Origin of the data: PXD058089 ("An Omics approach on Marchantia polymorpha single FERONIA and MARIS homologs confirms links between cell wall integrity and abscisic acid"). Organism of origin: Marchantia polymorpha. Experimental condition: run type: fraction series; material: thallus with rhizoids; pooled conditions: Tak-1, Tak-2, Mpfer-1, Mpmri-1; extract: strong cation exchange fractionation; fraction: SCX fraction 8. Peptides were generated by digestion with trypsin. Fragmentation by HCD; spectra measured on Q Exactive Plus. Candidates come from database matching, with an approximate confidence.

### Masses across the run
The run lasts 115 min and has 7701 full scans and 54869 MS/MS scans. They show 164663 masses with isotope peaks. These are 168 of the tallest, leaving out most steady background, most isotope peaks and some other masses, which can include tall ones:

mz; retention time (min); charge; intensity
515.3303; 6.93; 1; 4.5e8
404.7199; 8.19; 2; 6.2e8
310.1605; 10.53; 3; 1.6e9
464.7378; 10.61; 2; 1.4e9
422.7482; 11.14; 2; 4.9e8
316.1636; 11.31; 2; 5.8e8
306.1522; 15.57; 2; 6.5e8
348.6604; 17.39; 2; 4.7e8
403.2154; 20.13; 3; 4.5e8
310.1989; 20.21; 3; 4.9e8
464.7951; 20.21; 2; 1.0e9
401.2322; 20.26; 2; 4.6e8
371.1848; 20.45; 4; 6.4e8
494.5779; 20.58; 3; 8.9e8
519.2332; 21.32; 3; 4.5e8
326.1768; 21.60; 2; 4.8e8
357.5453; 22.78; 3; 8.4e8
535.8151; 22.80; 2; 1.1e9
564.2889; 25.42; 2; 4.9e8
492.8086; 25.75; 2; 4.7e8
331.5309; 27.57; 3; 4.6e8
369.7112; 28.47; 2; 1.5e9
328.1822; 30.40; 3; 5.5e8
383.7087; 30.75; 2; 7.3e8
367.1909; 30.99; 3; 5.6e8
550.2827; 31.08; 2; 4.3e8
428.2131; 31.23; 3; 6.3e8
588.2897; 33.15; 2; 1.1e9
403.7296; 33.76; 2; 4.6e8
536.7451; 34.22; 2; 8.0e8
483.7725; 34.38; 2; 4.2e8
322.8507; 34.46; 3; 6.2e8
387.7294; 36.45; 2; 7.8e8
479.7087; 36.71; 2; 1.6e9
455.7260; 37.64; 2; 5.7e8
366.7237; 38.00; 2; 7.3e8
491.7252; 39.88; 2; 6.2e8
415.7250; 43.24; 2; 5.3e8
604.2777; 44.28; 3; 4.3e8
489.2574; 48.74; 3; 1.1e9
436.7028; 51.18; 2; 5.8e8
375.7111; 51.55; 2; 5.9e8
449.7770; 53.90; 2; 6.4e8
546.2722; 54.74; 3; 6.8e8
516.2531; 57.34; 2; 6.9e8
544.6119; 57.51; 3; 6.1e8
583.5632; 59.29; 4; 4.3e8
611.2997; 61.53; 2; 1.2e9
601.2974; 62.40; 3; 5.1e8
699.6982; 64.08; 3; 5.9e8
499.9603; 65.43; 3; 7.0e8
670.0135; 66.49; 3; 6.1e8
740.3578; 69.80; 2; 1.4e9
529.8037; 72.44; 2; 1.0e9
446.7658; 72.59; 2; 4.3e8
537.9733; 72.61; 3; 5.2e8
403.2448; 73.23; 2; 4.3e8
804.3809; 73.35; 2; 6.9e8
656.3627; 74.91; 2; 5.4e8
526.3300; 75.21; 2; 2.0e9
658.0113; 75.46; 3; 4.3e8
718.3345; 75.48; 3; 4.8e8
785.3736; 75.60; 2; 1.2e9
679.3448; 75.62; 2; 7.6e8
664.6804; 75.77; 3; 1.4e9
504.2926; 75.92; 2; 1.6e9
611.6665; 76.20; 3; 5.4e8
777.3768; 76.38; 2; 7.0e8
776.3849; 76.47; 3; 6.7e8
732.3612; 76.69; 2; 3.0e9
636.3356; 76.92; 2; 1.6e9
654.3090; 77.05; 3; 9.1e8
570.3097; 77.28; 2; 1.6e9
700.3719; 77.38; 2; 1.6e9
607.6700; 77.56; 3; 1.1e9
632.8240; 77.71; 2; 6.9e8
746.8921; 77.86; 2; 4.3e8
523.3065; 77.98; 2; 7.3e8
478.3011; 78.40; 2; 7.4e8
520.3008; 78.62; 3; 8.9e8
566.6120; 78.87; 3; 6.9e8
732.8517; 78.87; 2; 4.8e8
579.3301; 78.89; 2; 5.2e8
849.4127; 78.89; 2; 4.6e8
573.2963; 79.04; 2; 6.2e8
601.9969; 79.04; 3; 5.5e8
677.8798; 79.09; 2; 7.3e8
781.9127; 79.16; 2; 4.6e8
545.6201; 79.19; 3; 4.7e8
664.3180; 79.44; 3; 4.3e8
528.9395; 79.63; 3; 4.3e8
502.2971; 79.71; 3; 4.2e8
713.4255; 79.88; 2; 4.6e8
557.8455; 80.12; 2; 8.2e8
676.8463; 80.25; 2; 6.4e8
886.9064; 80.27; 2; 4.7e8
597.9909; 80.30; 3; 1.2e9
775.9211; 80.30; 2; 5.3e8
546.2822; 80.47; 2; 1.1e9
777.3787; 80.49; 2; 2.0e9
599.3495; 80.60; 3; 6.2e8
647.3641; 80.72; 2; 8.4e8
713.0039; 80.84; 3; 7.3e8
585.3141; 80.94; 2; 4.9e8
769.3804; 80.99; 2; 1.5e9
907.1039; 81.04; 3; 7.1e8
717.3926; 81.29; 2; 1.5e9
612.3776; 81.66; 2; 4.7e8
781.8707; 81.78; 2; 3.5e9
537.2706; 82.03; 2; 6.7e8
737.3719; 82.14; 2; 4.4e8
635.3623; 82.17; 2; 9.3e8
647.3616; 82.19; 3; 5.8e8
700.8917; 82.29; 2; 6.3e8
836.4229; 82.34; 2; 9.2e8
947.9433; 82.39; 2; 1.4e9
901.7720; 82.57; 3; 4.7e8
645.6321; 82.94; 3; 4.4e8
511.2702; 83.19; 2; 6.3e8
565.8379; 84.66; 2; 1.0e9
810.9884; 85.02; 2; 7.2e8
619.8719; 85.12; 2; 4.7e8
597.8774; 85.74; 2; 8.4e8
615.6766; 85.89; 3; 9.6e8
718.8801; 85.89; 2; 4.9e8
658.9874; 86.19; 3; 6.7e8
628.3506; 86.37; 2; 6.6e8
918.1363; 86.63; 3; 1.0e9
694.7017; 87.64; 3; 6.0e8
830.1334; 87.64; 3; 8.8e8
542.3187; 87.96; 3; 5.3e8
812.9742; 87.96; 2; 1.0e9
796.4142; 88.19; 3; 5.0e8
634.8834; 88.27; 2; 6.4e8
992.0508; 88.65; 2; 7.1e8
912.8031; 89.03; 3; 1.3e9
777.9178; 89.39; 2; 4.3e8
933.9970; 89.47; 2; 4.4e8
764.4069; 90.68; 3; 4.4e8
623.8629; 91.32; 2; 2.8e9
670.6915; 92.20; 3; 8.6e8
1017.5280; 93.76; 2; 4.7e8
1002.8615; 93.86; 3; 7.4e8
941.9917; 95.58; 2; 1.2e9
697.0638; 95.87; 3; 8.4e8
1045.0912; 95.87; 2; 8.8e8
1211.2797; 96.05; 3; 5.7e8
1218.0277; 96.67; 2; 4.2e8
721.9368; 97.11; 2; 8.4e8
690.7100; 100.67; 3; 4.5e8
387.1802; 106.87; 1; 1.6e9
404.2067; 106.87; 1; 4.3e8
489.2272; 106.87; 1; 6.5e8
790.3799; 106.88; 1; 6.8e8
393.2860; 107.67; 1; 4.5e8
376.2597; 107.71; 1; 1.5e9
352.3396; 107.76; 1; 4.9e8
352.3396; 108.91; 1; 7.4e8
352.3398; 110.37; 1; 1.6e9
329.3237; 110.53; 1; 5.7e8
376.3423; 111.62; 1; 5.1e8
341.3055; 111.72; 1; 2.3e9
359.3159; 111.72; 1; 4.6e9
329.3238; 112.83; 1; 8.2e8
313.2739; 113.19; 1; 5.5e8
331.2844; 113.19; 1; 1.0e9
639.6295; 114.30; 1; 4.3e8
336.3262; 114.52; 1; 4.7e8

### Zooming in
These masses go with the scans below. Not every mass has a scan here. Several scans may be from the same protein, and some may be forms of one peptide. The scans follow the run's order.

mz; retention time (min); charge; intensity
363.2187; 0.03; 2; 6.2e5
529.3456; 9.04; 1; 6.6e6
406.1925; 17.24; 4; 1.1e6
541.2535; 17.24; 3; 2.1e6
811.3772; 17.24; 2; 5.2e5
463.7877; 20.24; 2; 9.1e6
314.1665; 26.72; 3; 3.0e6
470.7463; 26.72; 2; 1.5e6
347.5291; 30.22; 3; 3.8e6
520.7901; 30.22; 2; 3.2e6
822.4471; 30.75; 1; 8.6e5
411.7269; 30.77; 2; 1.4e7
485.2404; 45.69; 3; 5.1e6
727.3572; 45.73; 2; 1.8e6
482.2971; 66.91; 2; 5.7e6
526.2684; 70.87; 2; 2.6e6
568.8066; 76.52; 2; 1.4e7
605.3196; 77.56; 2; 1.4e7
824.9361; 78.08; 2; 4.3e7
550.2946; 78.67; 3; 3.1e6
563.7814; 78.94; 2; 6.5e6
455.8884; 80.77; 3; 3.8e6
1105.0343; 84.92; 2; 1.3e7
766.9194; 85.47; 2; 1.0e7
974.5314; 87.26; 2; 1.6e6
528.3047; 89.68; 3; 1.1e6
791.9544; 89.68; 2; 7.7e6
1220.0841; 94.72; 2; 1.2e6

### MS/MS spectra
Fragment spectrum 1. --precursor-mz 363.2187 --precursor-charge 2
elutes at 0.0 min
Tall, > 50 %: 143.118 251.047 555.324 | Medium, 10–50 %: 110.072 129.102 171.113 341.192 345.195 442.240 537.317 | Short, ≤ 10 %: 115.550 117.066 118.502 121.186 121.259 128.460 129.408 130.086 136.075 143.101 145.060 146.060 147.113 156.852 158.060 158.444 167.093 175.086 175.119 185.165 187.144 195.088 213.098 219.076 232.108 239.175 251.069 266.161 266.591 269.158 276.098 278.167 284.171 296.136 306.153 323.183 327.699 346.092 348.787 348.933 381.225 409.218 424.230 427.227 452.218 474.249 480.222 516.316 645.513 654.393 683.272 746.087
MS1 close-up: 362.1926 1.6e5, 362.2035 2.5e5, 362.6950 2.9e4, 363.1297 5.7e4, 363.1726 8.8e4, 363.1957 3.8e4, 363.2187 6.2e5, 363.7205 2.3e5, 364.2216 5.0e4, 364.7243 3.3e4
Peptide candidates:
#1 AVLTGHK [99%]
Peaks accounted for: y(1) +K at 147.113; y(2) +H at 284.171; y(3) +G at 341.192; y(4) +T at 442.240; y(5) +L at 555.324; y(5)++ at 278.167; y(6) +V at 654.393; y(6)++ at 327.699; b(2) +AV at 171.113; y(1)-H2O at 129.102; y(1)-NH3 at 130.086; y(2)-H2O at 266.161; y(3)-H2O at 323.183; y(4)-H2O at 424.230; y(5)-H2O at 537.317; y(5)-H2O++ at 269.158; a(2) at 143.118; int(GH-CO) at 167.093; int(GH) at 195.088; int(TGH) at 296.136; int(LTGH) at 409.218; Imm-H at 110.072

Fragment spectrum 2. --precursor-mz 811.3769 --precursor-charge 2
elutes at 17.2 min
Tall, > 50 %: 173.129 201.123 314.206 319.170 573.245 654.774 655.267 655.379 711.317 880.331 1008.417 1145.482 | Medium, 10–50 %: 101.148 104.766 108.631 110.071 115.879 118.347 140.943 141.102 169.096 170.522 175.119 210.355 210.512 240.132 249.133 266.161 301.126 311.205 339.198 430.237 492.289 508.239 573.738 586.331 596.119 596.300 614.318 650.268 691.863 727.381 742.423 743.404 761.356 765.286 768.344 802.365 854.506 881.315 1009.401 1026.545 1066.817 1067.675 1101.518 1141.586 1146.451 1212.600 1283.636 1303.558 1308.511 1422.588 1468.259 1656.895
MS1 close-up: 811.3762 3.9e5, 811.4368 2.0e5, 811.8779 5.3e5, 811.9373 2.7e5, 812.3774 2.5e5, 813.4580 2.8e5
Peptide candidates:
#1 TVLYHKDDESDSGR [99%]
Peaks accounted for: y(1) +R at 175.119; y(3) +SG at 319.170; y(6) +ESD at 650.268; y(7) +D at 765.286; y(8) +D at 880.331; y(9) +K at 1008.417; y(10) +H at 1145.482; y(10)++ at 573.245; y(11)++ +Y at 654.774; y(12)++ +L at 711.317; b(2) +TV at 201.123; b(3) +L at 314.206; b(5) +YH at 614.318; b(6) +K at 742.423; b(9) +DDE at 1101.518; b(11) +SD at 1303.558; a(2) at 173.129; a(5) at 586.331; parent-H2O++ at 802.365; int(HK) at 266.161; Imm-H at 110.071

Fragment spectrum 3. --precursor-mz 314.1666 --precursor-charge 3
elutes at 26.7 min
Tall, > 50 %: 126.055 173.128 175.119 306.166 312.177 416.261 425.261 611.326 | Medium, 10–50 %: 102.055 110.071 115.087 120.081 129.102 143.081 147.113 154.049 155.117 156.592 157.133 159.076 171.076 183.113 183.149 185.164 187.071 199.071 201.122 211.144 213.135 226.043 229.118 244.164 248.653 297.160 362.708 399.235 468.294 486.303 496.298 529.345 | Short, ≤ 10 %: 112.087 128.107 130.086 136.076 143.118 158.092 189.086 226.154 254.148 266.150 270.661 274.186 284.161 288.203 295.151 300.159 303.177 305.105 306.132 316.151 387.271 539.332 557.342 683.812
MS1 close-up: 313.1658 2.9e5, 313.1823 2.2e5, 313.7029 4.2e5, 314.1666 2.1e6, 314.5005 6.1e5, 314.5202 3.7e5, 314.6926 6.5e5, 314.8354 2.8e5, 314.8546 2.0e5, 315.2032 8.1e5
Peptide candidates:
#1 ESIDAIHR [99%]
Peaks accounted for: y(1) +R at 175.119; y(2) +H at 312.177; y(2)++ at 156.592; y(3) +I at 425.261; y(3)++ at 213.135; y(4) +A at 496.298; y(4)++ at 248.653; y(5) +D at 611.326; y(5)++ at 306.166; y(6)++ +I at 362.708; y(1)-NH3 at 158.092; y(2)-NH3 at 295.151; y(5)-H2O++ at 297.160; b(2)-H2O at 199.071; a(1) at 102.055; a(2) at 189.086; int(DA-CO) at 159.076; int(SI-CO) at 173.128; int(SI-H2O) at 183.113; int(DA) at 187.071; int(SI) at 201.122; int(ID) at 229.118; int(SID) at 316.151; Imm-H at 110.071; Imm-R-NH3 at 112.087

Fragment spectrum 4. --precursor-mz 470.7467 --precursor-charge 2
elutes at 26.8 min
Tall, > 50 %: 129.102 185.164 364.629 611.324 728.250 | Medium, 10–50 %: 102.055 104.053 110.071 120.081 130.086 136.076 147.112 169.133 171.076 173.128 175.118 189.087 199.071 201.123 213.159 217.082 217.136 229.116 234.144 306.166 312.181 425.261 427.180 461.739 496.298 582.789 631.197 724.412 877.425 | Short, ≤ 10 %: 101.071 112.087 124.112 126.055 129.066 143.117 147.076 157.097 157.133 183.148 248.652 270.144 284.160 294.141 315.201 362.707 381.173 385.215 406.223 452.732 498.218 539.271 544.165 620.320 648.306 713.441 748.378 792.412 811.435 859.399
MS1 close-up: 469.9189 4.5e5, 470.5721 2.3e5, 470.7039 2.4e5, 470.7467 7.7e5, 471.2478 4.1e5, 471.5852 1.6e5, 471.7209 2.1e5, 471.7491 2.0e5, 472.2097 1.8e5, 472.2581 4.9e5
Same neutral mass as scan 3, at another charge and at about the same time. Shared peaks include that scan's y(1), y(2), y(3), y(4), y(4)++, y(5), y(5)++ and y(6)++.
Peptide candidates:
#1 ESIDAIHR [99%]
Peaks accounted for: y(1) +R at 175.118; y(2) +H at 312.181; y(3) +I at 425.261; y(4) +A at 496.298; y(4)++ at 248.652; y(5) +D at 611.324; y(5)++ at 306.166; y(6) +I at 724.412; y(6)++ at 362.707; y(7) +S at 811.435; y(7)++ at 406.223; b(2) +ES at 217.082; b(2)-H2O at 199.071; b(4)-H2O at 427.180; b(5)-H2O at 498.218; a(1) at 102.055; a(2) at 189.087; parent-H2O++ at 461.739; Imm-H at 110.071; Imm-R-NH3 at 112.087

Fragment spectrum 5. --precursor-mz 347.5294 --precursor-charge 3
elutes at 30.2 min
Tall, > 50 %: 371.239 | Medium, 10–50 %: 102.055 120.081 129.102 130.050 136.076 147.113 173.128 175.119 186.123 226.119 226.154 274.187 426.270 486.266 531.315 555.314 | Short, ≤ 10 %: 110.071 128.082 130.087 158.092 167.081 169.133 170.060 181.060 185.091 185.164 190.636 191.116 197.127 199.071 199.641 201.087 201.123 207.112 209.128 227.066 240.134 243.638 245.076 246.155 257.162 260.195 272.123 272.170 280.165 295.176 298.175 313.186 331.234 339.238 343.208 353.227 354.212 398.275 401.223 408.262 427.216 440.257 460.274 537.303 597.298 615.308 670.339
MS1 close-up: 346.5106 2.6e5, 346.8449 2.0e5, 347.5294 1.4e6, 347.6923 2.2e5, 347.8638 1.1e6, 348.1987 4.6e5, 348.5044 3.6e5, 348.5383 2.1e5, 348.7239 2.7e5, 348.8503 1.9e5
Peptide candidates:
#1 KPSIEDPVR [99%]
Peaks accounted for: y(1) +R at 175.119; y(2) +V at 274.187; y(3) +P at 371.239; y(3)++ at 186.123; y(4) +D at 486.266; y(4)++ at 243.638; y(5) +E at 615.308; b(2) +KP at 226.154; b(3) +S at 313.186; b(4) +I at 426.270; b(5) +E at 555.314; b(6) +D at 670.339; y(1)-NH3 at 158.092; y(2)-NH3 at 257.162; y(3)-H2O at 353.227; y(3)-NH3 at 354.212; y(5)-H2O at 597.298; b(2)-NH3 at 209.128; b(3)-H2O at 295.176; b(4)-H2O at 408.262; b(5)-H2O at 537.303; a(4) at 398.275; int(PS-H2O) at 167.081; int(PV-CO) at 169.133; int(SI-CO) at 173.128; int(PS) at 185.091; int(PV) at 197.127; int(SI) at 201.123; int(ED-H2O) at 227.066; int(ED) at 245.076; int(PSI-H2O) at 280.165; int(PSI) at 298.175; int(PSIE) at 427.216; Imm-E at 102.055

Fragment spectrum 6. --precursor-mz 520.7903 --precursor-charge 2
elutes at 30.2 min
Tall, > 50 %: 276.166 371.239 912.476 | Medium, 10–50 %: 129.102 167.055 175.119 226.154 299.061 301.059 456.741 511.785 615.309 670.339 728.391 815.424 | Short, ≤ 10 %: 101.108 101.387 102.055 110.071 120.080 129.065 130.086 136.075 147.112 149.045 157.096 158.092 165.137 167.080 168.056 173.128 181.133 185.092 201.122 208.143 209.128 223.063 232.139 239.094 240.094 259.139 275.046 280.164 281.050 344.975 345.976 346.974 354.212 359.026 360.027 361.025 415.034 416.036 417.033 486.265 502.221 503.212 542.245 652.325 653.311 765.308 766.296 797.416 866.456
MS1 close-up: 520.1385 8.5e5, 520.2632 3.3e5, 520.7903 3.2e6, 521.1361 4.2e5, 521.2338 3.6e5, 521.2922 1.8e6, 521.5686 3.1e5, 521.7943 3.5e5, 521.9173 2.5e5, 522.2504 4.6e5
Same neutral mass as scan 5, in a different charge state and at about the same time. The peaks in common include scan 5's b(2), b(6), y(1), y(3), y(4) and y(5).
Peptide candidates:
#1 KPSIEDPVR [99%]
Peaks accounted for: y(1) +R at 175.119; y(3) +PV at 371.239; y(4) +D at 486.265; y(5) +E at 615.309; y(6) +I at 728.391; y(7) +S at 815.424; y(8) +P at 912.476; y(8)++ at 456.741; b(2) +KP at 226.154; b(6) at 670.339; b(8) +PV at 866.456; y(1)-NH3 at 158.092; y(3)-NH3 at 354.212; y(7)-H2O at 797.416; b(2)-H2O at 208.143; b(2)-NH3 at 209.128; b(6)-H2O at 652.325; b(6)-NH3 at 653.311; a(1) at 101.108; parent-H2O++ at 511.785; int(PS-CO) at 157.096; int(PS-H2O) at 167.080; int(SI-CO) at 173.128; int(PS) at 185.092; int(SI) at 201.122; int(PSIED) at 542.245; Imm-E at 102.055

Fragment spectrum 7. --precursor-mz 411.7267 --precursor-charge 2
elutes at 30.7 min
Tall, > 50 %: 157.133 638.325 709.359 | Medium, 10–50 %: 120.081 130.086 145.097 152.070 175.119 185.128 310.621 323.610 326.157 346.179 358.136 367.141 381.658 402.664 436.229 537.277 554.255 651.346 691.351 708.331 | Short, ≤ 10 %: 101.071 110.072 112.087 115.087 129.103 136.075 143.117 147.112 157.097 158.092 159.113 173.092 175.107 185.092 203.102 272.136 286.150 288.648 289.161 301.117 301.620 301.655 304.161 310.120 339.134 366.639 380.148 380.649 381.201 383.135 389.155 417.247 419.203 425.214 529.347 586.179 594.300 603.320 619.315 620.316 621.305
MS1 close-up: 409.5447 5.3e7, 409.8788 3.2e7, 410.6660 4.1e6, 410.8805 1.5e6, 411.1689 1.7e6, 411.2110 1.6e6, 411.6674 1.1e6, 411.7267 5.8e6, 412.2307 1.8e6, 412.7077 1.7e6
Peptide candidates:
#1 IATTFNR [99%]
Peaks accounted for: y(1) +R at 175.119; y(2) +N at 289.161; y(3) +F at 436.229; y(4) +T at 537.277; y(5) +T at 638.325; y(6) +A at 709.359; b(2) +IA at 185.128; y(1)-NH3 at 158.092; y(2)-NH3 at 272.136; y(3)-NH3 at 419.203; y(5)-H2O at 620.316; y(6)-H2O at 691.351; y(6)-H2O++ at 346.179; a(2) at 157.133; int(AT-CO) at 145.097; int(AT) at 173.092; int(TT-CO) at 175.107; int(TT-H2O) at 185.092; int(TT) at 203.102; Imm-R-NH3 at 112.087; Imm-F at 120.081

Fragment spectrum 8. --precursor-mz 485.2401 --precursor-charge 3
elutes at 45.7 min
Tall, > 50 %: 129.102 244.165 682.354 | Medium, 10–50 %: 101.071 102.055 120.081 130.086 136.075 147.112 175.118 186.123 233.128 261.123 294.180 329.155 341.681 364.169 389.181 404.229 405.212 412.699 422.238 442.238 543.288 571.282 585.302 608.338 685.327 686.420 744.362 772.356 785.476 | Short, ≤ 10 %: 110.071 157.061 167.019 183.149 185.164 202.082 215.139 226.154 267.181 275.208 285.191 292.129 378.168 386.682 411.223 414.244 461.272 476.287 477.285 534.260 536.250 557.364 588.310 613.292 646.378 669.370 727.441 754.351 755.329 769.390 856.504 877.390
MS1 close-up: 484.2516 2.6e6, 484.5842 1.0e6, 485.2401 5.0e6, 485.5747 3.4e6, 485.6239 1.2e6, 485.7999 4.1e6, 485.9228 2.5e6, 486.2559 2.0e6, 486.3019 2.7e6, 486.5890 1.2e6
Peptide candidates:
#1 GDRIENSPYQFK [99%]
Peaks accounted for: y(1) +K at 147.112; y(2) +F at 294.180; y(3) +Q at 422.238; y(4) +Y at 585.302; y(5) +P at 682.354; y(5)++ at 341.681; y(6) +S at 769.390; b(3) +GDR at 329.155; b(4) +I at 442.238; b(5) +E at 571.282; b(6) +N at 685.327; b(7) +S at 772.356; b(7)++ at 386.682; y(1)-H2O at 129.102; y(1)-NH3 at 130.086; y(3)-H2O at 404.229; y(3)-NH3 at 405.212; b(7)-H2O at 754.351; b(7)-NH3 at 755.329; b(7)-NH3++ at 378.168; a(4) at 414.244; a(5) at 543.288; a(7) at 744.362; int(NS) at 202.082; int(PY-CO) at 233.128; int(PY) at 261.123; int(YQ) at 292.129; int(PYQ) at 389.181; int(PYQF) at 536.250; Imm-Q at 101.071; Imm-E at 102.055; Imm-F at 120.081; Imm-Y at 136.075

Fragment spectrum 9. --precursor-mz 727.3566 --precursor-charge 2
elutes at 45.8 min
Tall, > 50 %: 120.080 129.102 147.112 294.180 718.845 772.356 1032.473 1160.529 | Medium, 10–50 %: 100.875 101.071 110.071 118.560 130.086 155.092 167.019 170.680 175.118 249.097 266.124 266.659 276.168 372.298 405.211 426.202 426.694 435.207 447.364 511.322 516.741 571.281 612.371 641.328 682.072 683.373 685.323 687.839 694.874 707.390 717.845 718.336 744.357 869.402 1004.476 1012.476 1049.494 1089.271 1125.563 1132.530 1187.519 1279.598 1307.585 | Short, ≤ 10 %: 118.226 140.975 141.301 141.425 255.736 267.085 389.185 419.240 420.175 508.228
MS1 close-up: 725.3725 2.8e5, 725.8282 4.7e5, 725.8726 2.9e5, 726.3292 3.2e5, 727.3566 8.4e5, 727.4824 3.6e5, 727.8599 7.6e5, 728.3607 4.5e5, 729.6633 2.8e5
The same neutral mass as scan 8, at another charge and at about the same time. Recurring here: that scan's b(5), b(6), b(7), y(1) and y(2).
Peptide candidates:
#1 GDRIENSPYQFK [99%]
Peaks accounted for: y(1) +K at 147.112; y(2) +F at 294.180; y(8) at 1012.476; y(9) +I at 1125.563; y(10)++ +R at 641.328; b(5) at 571.281; b(6) +N at 685.323; b(7) +S at 772.356; b(8) +P at 869.402; b(8)++ at 435.207; b(9) +Y at 1032.473; b(9)++ at 516.741; b(10) +Q at 1160.529; b(11) +F at 1307.585; y(1)-H2O at 129.102; y(1)-NH3 at 130.086; y(2)-H2O at 276.168; y(3)-NH3 at 405.211; b(8)-H2O++ at 426.202; b(8)-NH3++ at 426.694; b(9)-NH3++ at 508.228; a(7) at 744.357; a(9) at 1004.476; a(10) at 1132.530; a(11) at 1279.598; parent-NH3++ at 718.845; Imm-Q at 101.071; Imm-F at 120.080

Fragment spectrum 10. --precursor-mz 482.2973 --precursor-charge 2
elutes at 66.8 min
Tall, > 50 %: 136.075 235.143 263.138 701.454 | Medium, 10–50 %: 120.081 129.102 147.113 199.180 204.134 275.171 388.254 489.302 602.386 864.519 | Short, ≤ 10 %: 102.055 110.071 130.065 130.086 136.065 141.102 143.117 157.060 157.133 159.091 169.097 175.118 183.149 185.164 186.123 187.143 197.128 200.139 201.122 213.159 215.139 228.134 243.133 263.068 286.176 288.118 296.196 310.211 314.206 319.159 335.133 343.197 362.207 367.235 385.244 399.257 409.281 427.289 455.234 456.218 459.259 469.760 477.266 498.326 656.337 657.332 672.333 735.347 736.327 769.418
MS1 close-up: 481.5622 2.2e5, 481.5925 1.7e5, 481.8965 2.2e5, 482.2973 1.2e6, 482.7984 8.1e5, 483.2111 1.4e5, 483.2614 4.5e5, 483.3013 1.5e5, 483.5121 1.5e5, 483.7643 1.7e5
Peptide candidates:
#1 VYVITLAGK [99%]
Peaks accounted for: y(1) +K at 147.113; y(2) +G at 204.134; y(3) +A at 275.171; y(4) +L at 388.254; y(5) +T at 489.302; y(6) +I at 602.386; y(7) +V at 701.454; y(8) +Y at 864.519; b(2) +VY at 263.138; b(3) +V at 362.207; y(1)-H2O at 129.102; y(1)-NH3 at 130.086; y(2)-H2O at 186.123; a(2) at 235.143; int(VI-CO) at 185.164; int(IT-CO) at 187.143; int(IT-H2O) at 197.128; int(VI) at 213.159; int(IT) at 215.139; int(TLA) at 286.176; int(VIT-H2O) at 296.196; int(VIT) at 314.206; int(TLAG) at 343.197; int(ITLA) at 399.257; int(VITL) at 427.289; int(YVIT) at 477.266; Imm-Y at 136.075

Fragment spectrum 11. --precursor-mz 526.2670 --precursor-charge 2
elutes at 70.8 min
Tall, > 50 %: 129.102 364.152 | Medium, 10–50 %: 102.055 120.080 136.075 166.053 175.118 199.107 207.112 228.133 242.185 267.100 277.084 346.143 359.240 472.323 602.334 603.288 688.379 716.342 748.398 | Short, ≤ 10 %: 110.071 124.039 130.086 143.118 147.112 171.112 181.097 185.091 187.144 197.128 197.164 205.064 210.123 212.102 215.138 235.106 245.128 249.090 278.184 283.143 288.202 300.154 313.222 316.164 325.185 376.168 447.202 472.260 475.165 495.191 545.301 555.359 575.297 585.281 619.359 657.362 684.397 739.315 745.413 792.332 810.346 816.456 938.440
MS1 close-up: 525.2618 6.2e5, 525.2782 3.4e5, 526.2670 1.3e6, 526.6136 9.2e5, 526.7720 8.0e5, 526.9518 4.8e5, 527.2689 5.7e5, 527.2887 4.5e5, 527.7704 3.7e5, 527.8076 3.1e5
Peptide candidates:
#1 LKAPFMPTM[Oxidation] [99%]
Peaks accounted for: y(1) +M[Oxidation] at 166.053; y(2) +T at 267.100; y(3) +P at 364.152; y(4) +M at 495.191; y(6) +PF at 739.315; y(7) +A at 810.346; y(8) +K at 938.440; b(2) +LK at 242.185; b(3) +A at 313.222; b(6) +PFM at 688.379; y(1)-CH4SO at 102.055; y(2)-H2O at 249.090; y(3)-CH4SO at 300.154; y(3)-H2O at 346.143; y(7)-H2O at 792.332; b(4)-NH3++ at 197.128; int(APF) at 316.164; int(PFM) at 376.168; int(APFM) at 447.202; Imm-F at 120.080

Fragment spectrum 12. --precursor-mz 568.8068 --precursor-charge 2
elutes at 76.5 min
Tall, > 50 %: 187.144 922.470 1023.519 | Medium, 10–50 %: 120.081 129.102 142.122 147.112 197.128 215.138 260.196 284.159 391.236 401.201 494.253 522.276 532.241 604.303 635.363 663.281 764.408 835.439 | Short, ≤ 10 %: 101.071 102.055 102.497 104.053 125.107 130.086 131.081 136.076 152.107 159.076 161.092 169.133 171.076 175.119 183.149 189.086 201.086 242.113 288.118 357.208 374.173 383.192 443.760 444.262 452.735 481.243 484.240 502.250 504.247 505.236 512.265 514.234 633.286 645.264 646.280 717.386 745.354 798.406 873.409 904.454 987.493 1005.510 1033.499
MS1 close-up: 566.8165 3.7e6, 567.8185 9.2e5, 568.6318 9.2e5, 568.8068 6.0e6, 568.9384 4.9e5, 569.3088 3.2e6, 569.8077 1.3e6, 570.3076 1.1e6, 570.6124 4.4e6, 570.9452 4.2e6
Peptide candidates:
#1 ITSAELMMLK [99%]
Peaks accounted for: y(1) +K at 147.112; y(2) +L at 260.196; y(3) +M at 391.236; y(4) +M at 522.276; y(5) +L at 635.363; y(6) +E at 764.408; y(7) +A at 835.439; y(8) +S at 922.470; y(9) +T at 1023.519; y(9)++ at 512.265; b(2) +IT at 215.138; b(5) +SAE at 502.250; y(1)-H2O at 129.102; y(1)-NH3 at 130.086; y(8)-H2O at 904.454; y(8)-H2O++ at 452.735; y(9)-H2O at 1005.510; b(2)-H2O at 197.128; b(3)-H2O at 284.159; b(5)-H2O at 484.240; a(2) at 187.144; int(SA-CO) at 131.081; int(SA) at 159.076; int(TS-CO) at 161.092; int(TS-H2O) at 171.076; int(TS) at 189.086; int(AE) at 201.086; int(SAE) at 288.118; int(ELM) at 374.173; int(SAEL) at 401.201; Imm-E at 102.055; Imm-M at 104.053

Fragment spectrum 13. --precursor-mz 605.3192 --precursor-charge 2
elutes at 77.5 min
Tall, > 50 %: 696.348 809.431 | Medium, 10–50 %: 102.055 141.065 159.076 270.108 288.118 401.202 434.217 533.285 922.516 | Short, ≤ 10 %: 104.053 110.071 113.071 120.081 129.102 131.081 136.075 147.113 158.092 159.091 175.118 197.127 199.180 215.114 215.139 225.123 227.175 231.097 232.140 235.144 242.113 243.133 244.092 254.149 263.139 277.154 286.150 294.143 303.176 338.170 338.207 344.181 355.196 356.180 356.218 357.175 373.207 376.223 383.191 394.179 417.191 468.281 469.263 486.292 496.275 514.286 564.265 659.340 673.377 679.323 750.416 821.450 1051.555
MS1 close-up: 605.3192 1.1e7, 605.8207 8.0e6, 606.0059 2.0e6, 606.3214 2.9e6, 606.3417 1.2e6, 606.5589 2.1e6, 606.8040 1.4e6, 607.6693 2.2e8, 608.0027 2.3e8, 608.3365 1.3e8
Peptide candidates:
#1 GTELIYVMAGR [99%]
Peaks accounted for: y(1) +R at 175.118; y(2) +G at 232.140; y(3) +A at 303.176; y(4) +M at 434.217; y(5) +V at 533.285; y(6) +Y at 696.348; y(7) +I at 809.431; y(8) +L at 922.516; y(9) +E at 1051.555; b(2) +GT at 159.076; b(3) +E at 288.118; b(4) +L at 401.202; b(5) +I at 514.286; y(1)-NH3 at 158.092; y(2)-NH3 at 215.114; y(3)-NH3 at 286.150; y(4)-NH3 at 417.191; y(6)-NH3 at 679.323; b(2)-H2O at 141.065; b(3)-H2O at 270.108; b(4)-H2O at 383.191; b(5)-H2O at 496.275; b(6)-H2O at 659.340; a(2) at 131.081; a(4) at 373.207; a(5) at 486.292; int(LI-CO) at 199.180; int(EL-CO) at 215.139; int(EL-H2O) at 225.123; int(LI) at 227.175; int(TE) at 231.097; int(YV-CO) at 235.144; int(EL) at 243.133; int(YV) at 263.139; int(IY) at 277.154; int(ELI-H2O) at 338.207; int(TEL) at 344.181; int(ELI) at 356.218; int(IYV) at 376.223; int(YVM) at 394.179; Imm-E at 102.055; Imm-M at 104.053; Imm-Y at 136.075

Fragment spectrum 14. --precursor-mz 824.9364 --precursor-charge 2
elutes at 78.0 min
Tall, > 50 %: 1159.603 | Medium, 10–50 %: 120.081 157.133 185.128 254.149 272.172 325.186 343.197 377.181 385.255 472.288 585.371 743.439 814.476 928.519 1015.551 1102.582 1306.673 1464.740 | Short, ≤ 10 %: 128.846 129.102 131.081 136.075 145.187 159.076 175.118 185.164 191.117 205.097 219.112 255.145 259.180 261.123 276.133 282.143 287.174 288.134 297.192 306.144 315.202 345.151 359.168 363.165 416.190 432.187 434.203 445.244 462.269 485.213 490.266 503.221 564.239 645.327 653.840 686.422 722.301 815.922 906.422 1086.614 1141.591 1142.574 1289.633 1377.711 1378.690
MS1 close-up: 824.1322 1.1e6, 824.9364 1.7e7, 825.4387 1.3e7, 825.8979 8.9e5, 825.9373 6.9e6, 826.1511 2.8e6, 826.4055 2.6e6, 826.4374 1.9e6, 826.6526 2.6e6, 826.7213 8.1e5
Peptide candidates:
#1 ALSAFGSSNAGTISLPR [50%]
#2 AISAFGSSNAGTISLPR [50%]
Leucine and isoleucine cannot be told apart here.
Peaks accounted for (best match): y(1) +R at 175.118; y(2) +P at 272.172; y(3) +L at 385.255; y(4) +S at 472.288; y(5) +I at 585.371; y(6) +T at 686.422; y(7) +G at 743.439; y(8) +A at 814.476; y(9) +N at 928.519; y(10) +S at 1015.551; y(11) +S at 1102.582; y(12) +G at 1159.603; y(13) +F at 1306.673; y(13)++ at 653.840; y(15) +SA at 1464.740; b(2) +AL at 185.128; b(4) +SA at 343.197; b(5) +F at 490.266; b(10) at 906.422; y(2)-NH3 at 255.145; y(12)-H2O at 1141.591; y(12)-NH3 at 1142.574; y(13)-NH3++ at 645.327; b(3)-H2O at 254.149; b(4)-H2O at 325.186; a(2) at 157.133; a(4) at 315.202; a(5) at 462.269; parent-H2O++ at 815.922; int(SA-CO) at 131.081; int(SA) at 159.076; int(AF-CO) at 191.117; int(FG) at 205.097; int(AF) at 219.112; int(AFG) at 276.133; int(SAF-H2O) at 288.134; int(SAF) at 306.144; int(SAFG) at 363.165; Imm-F at 120.081

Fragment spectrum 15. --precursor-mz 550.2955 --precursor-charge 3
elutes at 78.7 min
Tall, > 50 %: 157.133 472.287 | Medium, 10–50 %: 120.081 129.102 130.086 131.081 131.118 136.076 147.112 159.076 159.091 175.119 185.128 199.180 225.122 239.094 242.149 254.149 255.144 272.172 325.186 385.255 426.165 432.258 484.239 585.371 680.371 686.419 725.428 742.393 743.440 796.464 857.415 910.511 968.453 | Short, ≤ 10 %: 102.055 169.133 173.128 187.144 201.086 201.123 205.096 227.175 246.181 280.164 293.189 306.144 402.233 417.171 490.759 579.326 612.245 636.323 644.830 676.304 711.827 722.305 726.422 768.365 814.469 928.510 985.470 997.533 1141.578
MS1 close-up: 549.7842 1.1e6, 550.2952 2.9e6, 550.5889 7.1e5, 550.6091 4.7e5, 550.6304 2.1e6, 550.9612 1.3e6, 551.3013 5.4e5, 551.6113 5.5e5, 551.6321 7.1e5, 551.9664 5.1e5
Peptide candidates:
#1 ALSAFGSSNAGTISLPR [50%]
#2 AISAFGSSNAGTISLPR [50%]
Leucine and isoleucine cannot be told apart here.
Peaks accounted for (best match): y(1) +R at 175.119; y(2) +P at 272.172; y(3) +L at 385.255; y(4) +S at 472.287; y(5) +I at 585.371; y(5)++ at 293.189; y(6) +T at 686.419; y(7) +G at 743.440; y(8) +A at 814.469; y(9) +N at 928.510; b(2) +AL at 185.128; y(2)-NH3 at 255.144; y(7)-H2O at 725.428; y(8)-H2O at 796.464; y(9)-H2O at 910.511; y(10)-H2O at 997.533; y(13)-H2O++ at 644.830; b(3)-H2O at 254.149; b(4)-H2O at 325.186; a(2) at 157.133; int(SA-CO) at 131.081; int(SA) at 159.076; int(LS-CO) at 173.128; int(LS) at 201.123; int(FG) at 205.096; int(SAF) at 306.144; Imm-F at 120.081

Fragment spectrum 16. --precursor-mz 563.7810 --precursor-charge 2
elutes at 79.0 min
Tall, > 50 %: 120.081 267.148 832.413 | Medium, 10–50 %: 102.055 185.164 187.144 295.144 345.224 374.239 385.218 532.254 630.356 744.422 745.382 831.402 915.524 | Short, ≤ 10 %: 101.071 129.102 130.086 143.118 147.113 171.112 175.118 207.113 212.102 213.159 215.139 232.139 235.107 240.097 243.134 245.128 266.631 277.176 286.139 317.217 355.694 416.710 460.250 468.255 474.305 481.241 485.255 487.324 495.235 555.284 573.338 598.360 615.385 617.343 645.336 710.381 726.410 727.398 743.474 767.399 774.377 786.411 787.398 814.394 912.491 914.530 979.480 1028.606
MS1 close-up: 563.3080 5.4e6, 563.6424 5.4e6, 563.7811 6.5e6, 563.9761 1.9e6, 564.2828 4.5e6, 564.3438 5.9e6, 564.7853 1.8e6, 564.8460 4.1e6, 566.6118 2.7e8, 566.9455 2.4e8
Peptide candidates:
#1 FFSN[Deamidated]GLDLGR [99%]
Peaks accounted for: y(1) +R at 175.118; y(2) +G at 232.139; y(3) +L at 345.224; y(4) +D at 460.250; y(5) +L at 573.338; y(6) +G at 630.356; y(7) +N[Deamidated] at 745.382; y(8) +S at 832.413; y(8)++ at 416.710; y(9) +F at 979.480; b(2) +FF at 295.144; y(9)-H2O++ at 481.241; a(2) at 267.148; int(GL-CO) at 143.118; int(GL) at 171.112; int(FS-CO) at 207.113; int(FS) at 235.107; int(N[Deamidated]GL) at 286.139; Imm-F at 120.081

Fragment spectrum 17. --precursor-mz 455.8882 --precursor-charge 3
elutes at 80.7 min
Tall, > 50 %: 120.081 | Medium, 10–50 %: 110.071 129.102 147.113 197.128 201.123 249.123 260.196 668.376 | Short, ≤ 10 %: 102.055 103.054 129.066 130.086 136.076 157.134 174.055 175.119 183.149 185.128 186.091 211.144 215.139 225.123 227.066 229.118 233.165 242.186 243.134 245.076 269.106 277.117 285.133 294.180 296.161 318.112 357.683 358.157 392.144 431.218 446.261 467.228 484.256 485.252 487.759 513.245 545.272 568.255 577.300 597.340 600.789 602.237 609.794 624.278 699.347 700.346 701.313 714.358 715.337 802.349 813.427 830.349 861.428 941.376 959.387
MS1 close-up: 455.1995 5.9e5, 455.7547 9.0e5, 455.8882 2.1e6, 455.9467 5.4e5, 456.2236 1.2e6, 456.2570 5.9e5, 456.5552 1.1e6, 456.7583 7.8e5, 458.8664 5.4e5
Peptide candidates:
#1 FEDIFHMGEIK [99%]
Peaks accounted for: y(1) +K at 147.113; y(2) +I at 260.196; y(4) +GE at 446.261; y(5) +M at 577.300; y(6) +H at 714.358; y(6)++ at 357.683; y(7) +F at 861.428; y(7)++ at 431.218; y(8)++ +I at 487.759; y(9)++ +D at 545.272; y(10)++ +E at 609.794; b(2) +FE at 277.117; b(3) +D at 392.144; y(1)-H2O at 129.102; y(1)-NH3 at 130.086; y(2)-H2O at 242.186; y(10)-H2O++ at 600.789; a(2) at 249.123; int(DI-CO) at 201.123; int(EI-CO) at 215.139; int(EI-H2O) at 225.123; int(ED-H2O) at 227.066; int(DI) at 229.118; int(EI) at 243.134; int(ED) at 245.076; int(HM) at 269.106; int(FH) at 285.133; int(MGE) at 318.112; int(EDI) at 358.157; int(DIFH) at 513.245; Imm-E at 102.055; Imm-H at 110.071; Imm-F at 120.081

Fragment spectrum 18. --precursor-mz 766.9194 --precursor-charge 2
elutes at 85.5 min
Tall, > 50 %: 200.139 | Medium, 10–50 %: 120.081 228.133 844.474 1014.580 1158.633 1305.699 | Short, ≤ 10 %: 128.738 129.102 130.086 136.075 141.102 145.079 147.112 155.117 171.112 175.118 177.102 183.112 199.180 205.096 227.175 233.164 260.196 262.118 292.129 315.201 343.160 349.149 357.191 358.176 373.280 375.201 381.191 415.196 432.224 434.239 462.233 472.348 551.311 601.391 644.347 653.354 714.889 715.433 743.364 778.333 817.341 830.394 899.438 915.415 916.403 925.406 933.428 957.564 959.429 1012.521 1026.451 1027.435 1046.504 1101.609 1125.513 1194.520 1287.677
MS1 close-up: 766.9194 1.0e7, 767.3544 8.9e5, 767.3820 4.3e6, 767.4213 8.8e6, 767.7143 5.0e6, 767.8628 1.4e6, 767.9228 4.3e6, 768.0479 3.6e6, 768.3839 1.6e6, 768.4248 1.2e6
Peptide candidates:
#1 NIFGSGIENEVLLK [99%]
Peaks accounted for: y(1) +K at 147.112; y(2) +L at 260.196; y(3) +L at 373.280; y(4) +V at 472.348; y(5) +E at 601.391; y(6) +N at 715.433; y(7) +E at 844.474; y(8) +I at 957.564; y(9) +G at 1014.580; y(10) +S at 1101.609; y(10)++ at 551.311; y(11) +G at 1158.633; y(12) +F at 1305.699; y(12)++ at 653.354; b(2) +NI at 228.133; b(3) +F at 375.201; b(4) +G at 432.224; y(1)-H2O at 129.102; y(1)-NH3 at 130.086; y(12)-H2O++ at 644.347; b(3)-H2O at 357.191; b(3)-NH3 at 358.176; b(4)-NH3 at 415.196; b(9)-NH3 at 915.415; a(2) at 200.139; int(GI) at 171.112; int(LL-CO) at 199.180; int(LL) at 227.175; int(FGS) at 292.129; int(NEV) at 343.160; int(FGSG) at 349.149; Imm-F at 120.081
Apparently also in the isolation window: GFGFVTFADENAMK, charge 2, m/z 767.36; its peaks: b(2) at 205.096; b(3) at 262.118; y(7) at 778.333; y(8) at 925.406; y(9) at 1026.451

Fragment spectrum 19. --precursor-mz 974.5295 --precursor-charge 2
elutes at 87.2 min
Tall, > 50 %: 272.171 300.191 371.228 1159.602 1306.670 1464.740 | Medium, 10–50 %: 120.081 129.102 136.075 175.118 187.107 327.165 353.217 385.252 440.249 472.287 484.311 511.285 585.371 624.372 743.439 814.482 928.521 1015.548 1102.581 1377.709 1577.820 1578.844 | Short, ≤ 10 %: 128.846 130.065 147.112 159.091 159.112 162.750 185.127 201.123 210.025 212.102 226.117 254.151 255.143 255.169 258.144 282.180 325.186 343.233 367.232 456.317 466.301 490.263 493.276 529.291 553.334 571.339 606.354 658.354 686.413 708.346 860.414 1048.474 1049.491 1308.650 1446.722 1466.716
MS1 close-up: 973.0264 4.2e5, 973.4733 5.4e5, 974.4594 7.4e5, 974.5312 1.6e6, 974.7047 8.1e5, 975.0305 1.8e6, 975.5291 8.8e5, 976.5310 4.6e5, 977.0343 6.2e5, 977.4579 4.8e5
Peptide candidates:
#1 SVLAISAFGSSNAGTISLPR [99%]
Peaks accounted for: y(1) +R at 175.118; y(2) +P at 272.171; y(3) +L at 385.252; y(4) +S at 472.287; y(5) +I at 585.371; y(6) +T at 686.413; y(7) +G at 743.439; y(8) +A at 814.482; y(9) +N at 928.521; y(10) +S at 1015.548; y(11) +S at 1102.581; y(12) +G at 1159.602; y(13) +F at 1306.670; y(14) +A at 1377.709; y(15) +S at 1464.740; y(16) +I at 1577.820; b(2) +SV at 187.107; b(3) +L at 300.191; b(4) +A at 371.228; b(5) +I at 484.311; b(6) +S at 571.339; y(2)-NH3 at 255.143; y(15)-H2O at 1446.722; b(3)-H2O at 282.180; b(4)-H2O at 353.217; b(5)-H2O at 466.301; b(6)-H2O at 553.334; b(7)-H2O at 624.372; a(2) at 159.112; a(4) at 343.233; a(5) at 456.317; int(LA) at 185.127; int(IS) at 201.123; Imm-F at 120.081

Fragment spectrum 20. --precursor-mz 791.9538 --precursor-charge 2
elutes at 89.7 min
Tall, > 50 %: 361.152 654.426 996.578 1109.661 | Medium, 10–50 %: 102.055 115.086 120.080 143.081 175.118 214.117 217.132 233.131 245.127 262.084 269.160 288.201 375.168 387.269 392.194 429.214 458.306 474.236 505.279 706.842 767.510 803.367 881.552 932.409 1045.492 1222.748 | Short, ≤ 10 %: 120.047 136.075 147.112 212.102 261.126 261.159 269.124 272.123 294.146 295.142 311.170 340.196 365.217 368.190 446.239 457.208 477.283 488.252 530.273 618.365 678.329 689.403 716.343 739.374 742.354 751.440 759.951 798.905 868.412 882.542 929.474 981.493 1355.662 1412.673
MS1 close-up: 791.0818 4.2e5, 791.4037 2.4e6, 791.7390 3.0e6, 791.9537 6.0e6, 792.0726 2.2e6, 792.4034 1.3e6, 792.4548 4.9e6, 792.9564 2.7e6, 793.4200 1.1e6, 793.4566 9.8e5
Peptide candidates:
#1 VNM[Oxidation]ILDNLPVAVLR [99%]
Peaks accounted for: y(1) +R at 175.118; y(2) +L at 288.201; y(3) +V at 387.269; y(4) +A at 458.306; y(6) +PV at 654.426; y(7) +L at 767.510; y(8) +N at 881.552; y(9) +D at 996.578; y(10) +L at 1109.661; y(11) +I at 1222.748; b(2) +VN at 214.117; b(3) +M[Oxidation] at 361.152; b(4) +I at 474.236; b(8) at 929.474; b(4)-NH3 at 457.208; a(4) at 446.239; parent-CH4SO++ at 759.951; int(M[Oxidation]I-CO) at 233.131; int(M[Oxidation]I) at 261.126; int(NM[Oxidation]) at 262.084; int(NM[Oxidation]I) at 375.168; int(NM[Oxidation]IL) at 488.252

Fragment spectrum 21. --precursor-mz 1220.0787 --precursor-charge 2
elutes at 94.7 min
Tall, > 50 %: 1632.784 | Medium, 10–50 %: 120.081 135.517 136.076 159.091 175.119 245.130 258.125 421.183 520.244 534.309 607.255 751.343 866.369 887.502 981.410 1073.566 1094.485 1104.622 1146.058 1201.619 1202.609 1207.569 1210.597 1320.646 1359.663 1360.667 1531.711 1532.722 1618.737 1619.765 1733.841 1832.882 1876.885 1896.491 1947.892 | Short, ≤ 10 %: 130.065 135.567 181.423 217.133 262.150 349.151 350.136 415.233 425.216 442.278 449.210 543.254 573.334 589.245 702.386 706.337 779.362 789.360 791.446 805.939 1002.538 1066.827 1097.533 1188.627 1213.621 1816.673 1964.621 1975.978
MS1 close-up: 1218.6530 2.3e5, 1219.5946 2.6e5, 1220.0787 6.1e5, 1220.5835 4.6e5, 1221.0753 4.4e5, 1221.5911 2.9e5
Peptide candidates:
#1 WAYADVTPSQILLDDYYYSR [99%]
Peaks accounted for: y(1) +R at 175.119; y(2) +S at 262.150; y(3) +Y at 425.216; y(5) +YY at 751.343; y(6) +D at 866.369; y(7) +D at 981.410; y(8) +L at 1094.485; y(9) +L at 1207.569; y(10) +I at 1320.646; y(13) +PSQ at 1632.784; y(14) +T at 1733.841; y(15) +V at 1832.882; b(2) +WA at 258.125; b(3) +Y at 421.183; b(5) +AD at 607.255; b(5)-H2O at 589.245; b(7)-H2O at 789.360; int(YAD) at 350.136; Imm-Y at 136.076; Imm-W at 159.091

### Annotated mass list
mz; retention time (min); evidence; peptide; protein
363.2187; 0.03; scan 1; AVLTGHK; Delta(3)-Delta(2)-enoyl-CoA isomerase (A0AAF6BSN4)
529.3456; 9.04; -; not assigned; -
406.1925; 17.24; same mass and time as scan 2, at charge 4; TVLYHKDDESDSGR; Transmembrane 9 superfamily member (A0AAF6BA44)
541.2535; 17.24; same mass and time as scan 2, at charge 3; TVLYHKDDESDSGR; Transmembrane 9 superfamily member (A0AAF6BA44)
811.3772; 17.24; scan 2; TVLYHKDDESDSGR; Transmembrane 9 superfamily member (A0AAF6BA44)
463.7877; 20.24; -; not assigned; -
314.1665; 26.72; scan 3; ESIDAIHR; Delta(3)-Delta(2)-enoyl-CoA isomerase (A0AAF6BSN4)
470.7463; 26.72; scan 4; ESIDAIHR; Delta(3)-Delta(2)-enoyl-CoA isomerase (A0AAF6BSN4)
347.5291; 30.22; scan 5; KPSIEDPVR; Transmembrane 9 superfamily member (A0AAF6BA44)
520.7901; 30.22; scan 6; KPSIEDPVR; Transmembrane 9 superfamily member (A0AAF6BA44)
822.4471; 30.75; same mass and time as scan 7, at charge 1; IATTFNR; Aspergillus nuclease S1 (A0AAF6B7B6)
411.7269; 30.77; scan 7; IATTFNR; Aspergillus nuclease S1 (A0AAF6B7B6)
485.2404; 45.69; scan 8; GDRIENSPYQFK; Transmembrane 9 superfamily member (A0AAF6BA44)
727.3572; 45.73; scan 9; GDRIENSPYQFK; Transmembrane 9 superfamily member (A0AAF6BA44)
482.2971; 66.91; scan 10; VYVITLAGK; Delta(3)-Delta(2)-enoyl-CoA isomerase (A0AAF6BSN4)
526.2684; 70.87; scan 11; LKAPFMPTM[Oxidation]; Germin-like protein (A0A176VS87)
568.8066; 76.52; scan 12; ITSAELMMLK; Germin-like protein (A0A176VS87)
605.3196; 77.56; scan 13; GTELIYVMAGR; Germin-like protein (A0A176VS87)
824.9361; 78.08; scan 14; ALSAFGSSNAGTISLPR (I or L uncertain); Germin-like protein (A0A176VS87)
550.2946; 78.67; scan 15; ALSAFGSSNAGTISLPR (I or L uncertain); Germin-like protein (A0A176VS87)
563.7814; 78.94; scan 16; FFSN[Deamidated]GLDLGR; Delta(3)-Delta(2)-enoyl-CoA isomerase (A0AAF6BSN4)
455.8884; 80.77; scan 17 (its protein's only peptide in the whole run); FEDIFHMGEIK; Uncharacterized protein (A0A176VH69) (rests on one peptide)
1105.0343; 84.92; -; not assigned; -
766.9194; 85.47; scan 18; NIFGSGIENEVLLK; a variant or close relative of Germin-like protein (A0A176VS87)
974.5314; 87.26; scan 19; SVLAISAFGSSNAGTISLPR; a variant or close relative of Germin-like protein (A0A176VS87)
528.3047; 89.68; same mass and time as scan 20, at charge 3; VNM[Oxidation]ILDNLPVAVLR; Transmembrane 9 superfamily member (A0AAF6BA44)
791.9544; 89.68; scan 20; VNM[Oxidation]ILDNLPVAVLR; Transmembrane 9 superfamily member (A0AAF6BA44)
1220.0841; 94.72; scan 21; WAYADVTPSQILLDDYYYSR; Aspergillus nuclease S1 (A0AAF6B7B6)

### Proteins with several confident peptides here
- Scans 1, 3, 4, 10 and 16: 4 peptides of Delta(3)-Delta(2)-enoyl-CoA isomerase (Mp_6g16330, A0AAF6BSN4). These scans cover residues 14-22, 30-37, 59-68 and 159-165 of its 240 residues.
- Scans 2, 5, 6, 8, 9 and 20: 4 peptides of Transmembrane 9 superfamily member (Mp_4g15200, A0AAF6BA44). These scans cover residues 91-102, 136-149, 189-202 and 479-487 of its 647 residues.
- Scans 7 and 21: 2 peptides of Aspergillus nuclease S1 (Mp_4g07150, A0AAF6B7B6). These scans cover residues 263-282 and 297-303 of its 372 residues.
- Scans 11, 12, 13, 14, 15, 18 and 19: 6 peptides of Germin-like protein (AXG93_1953s1310, A0A176VS87) or of its close relatives.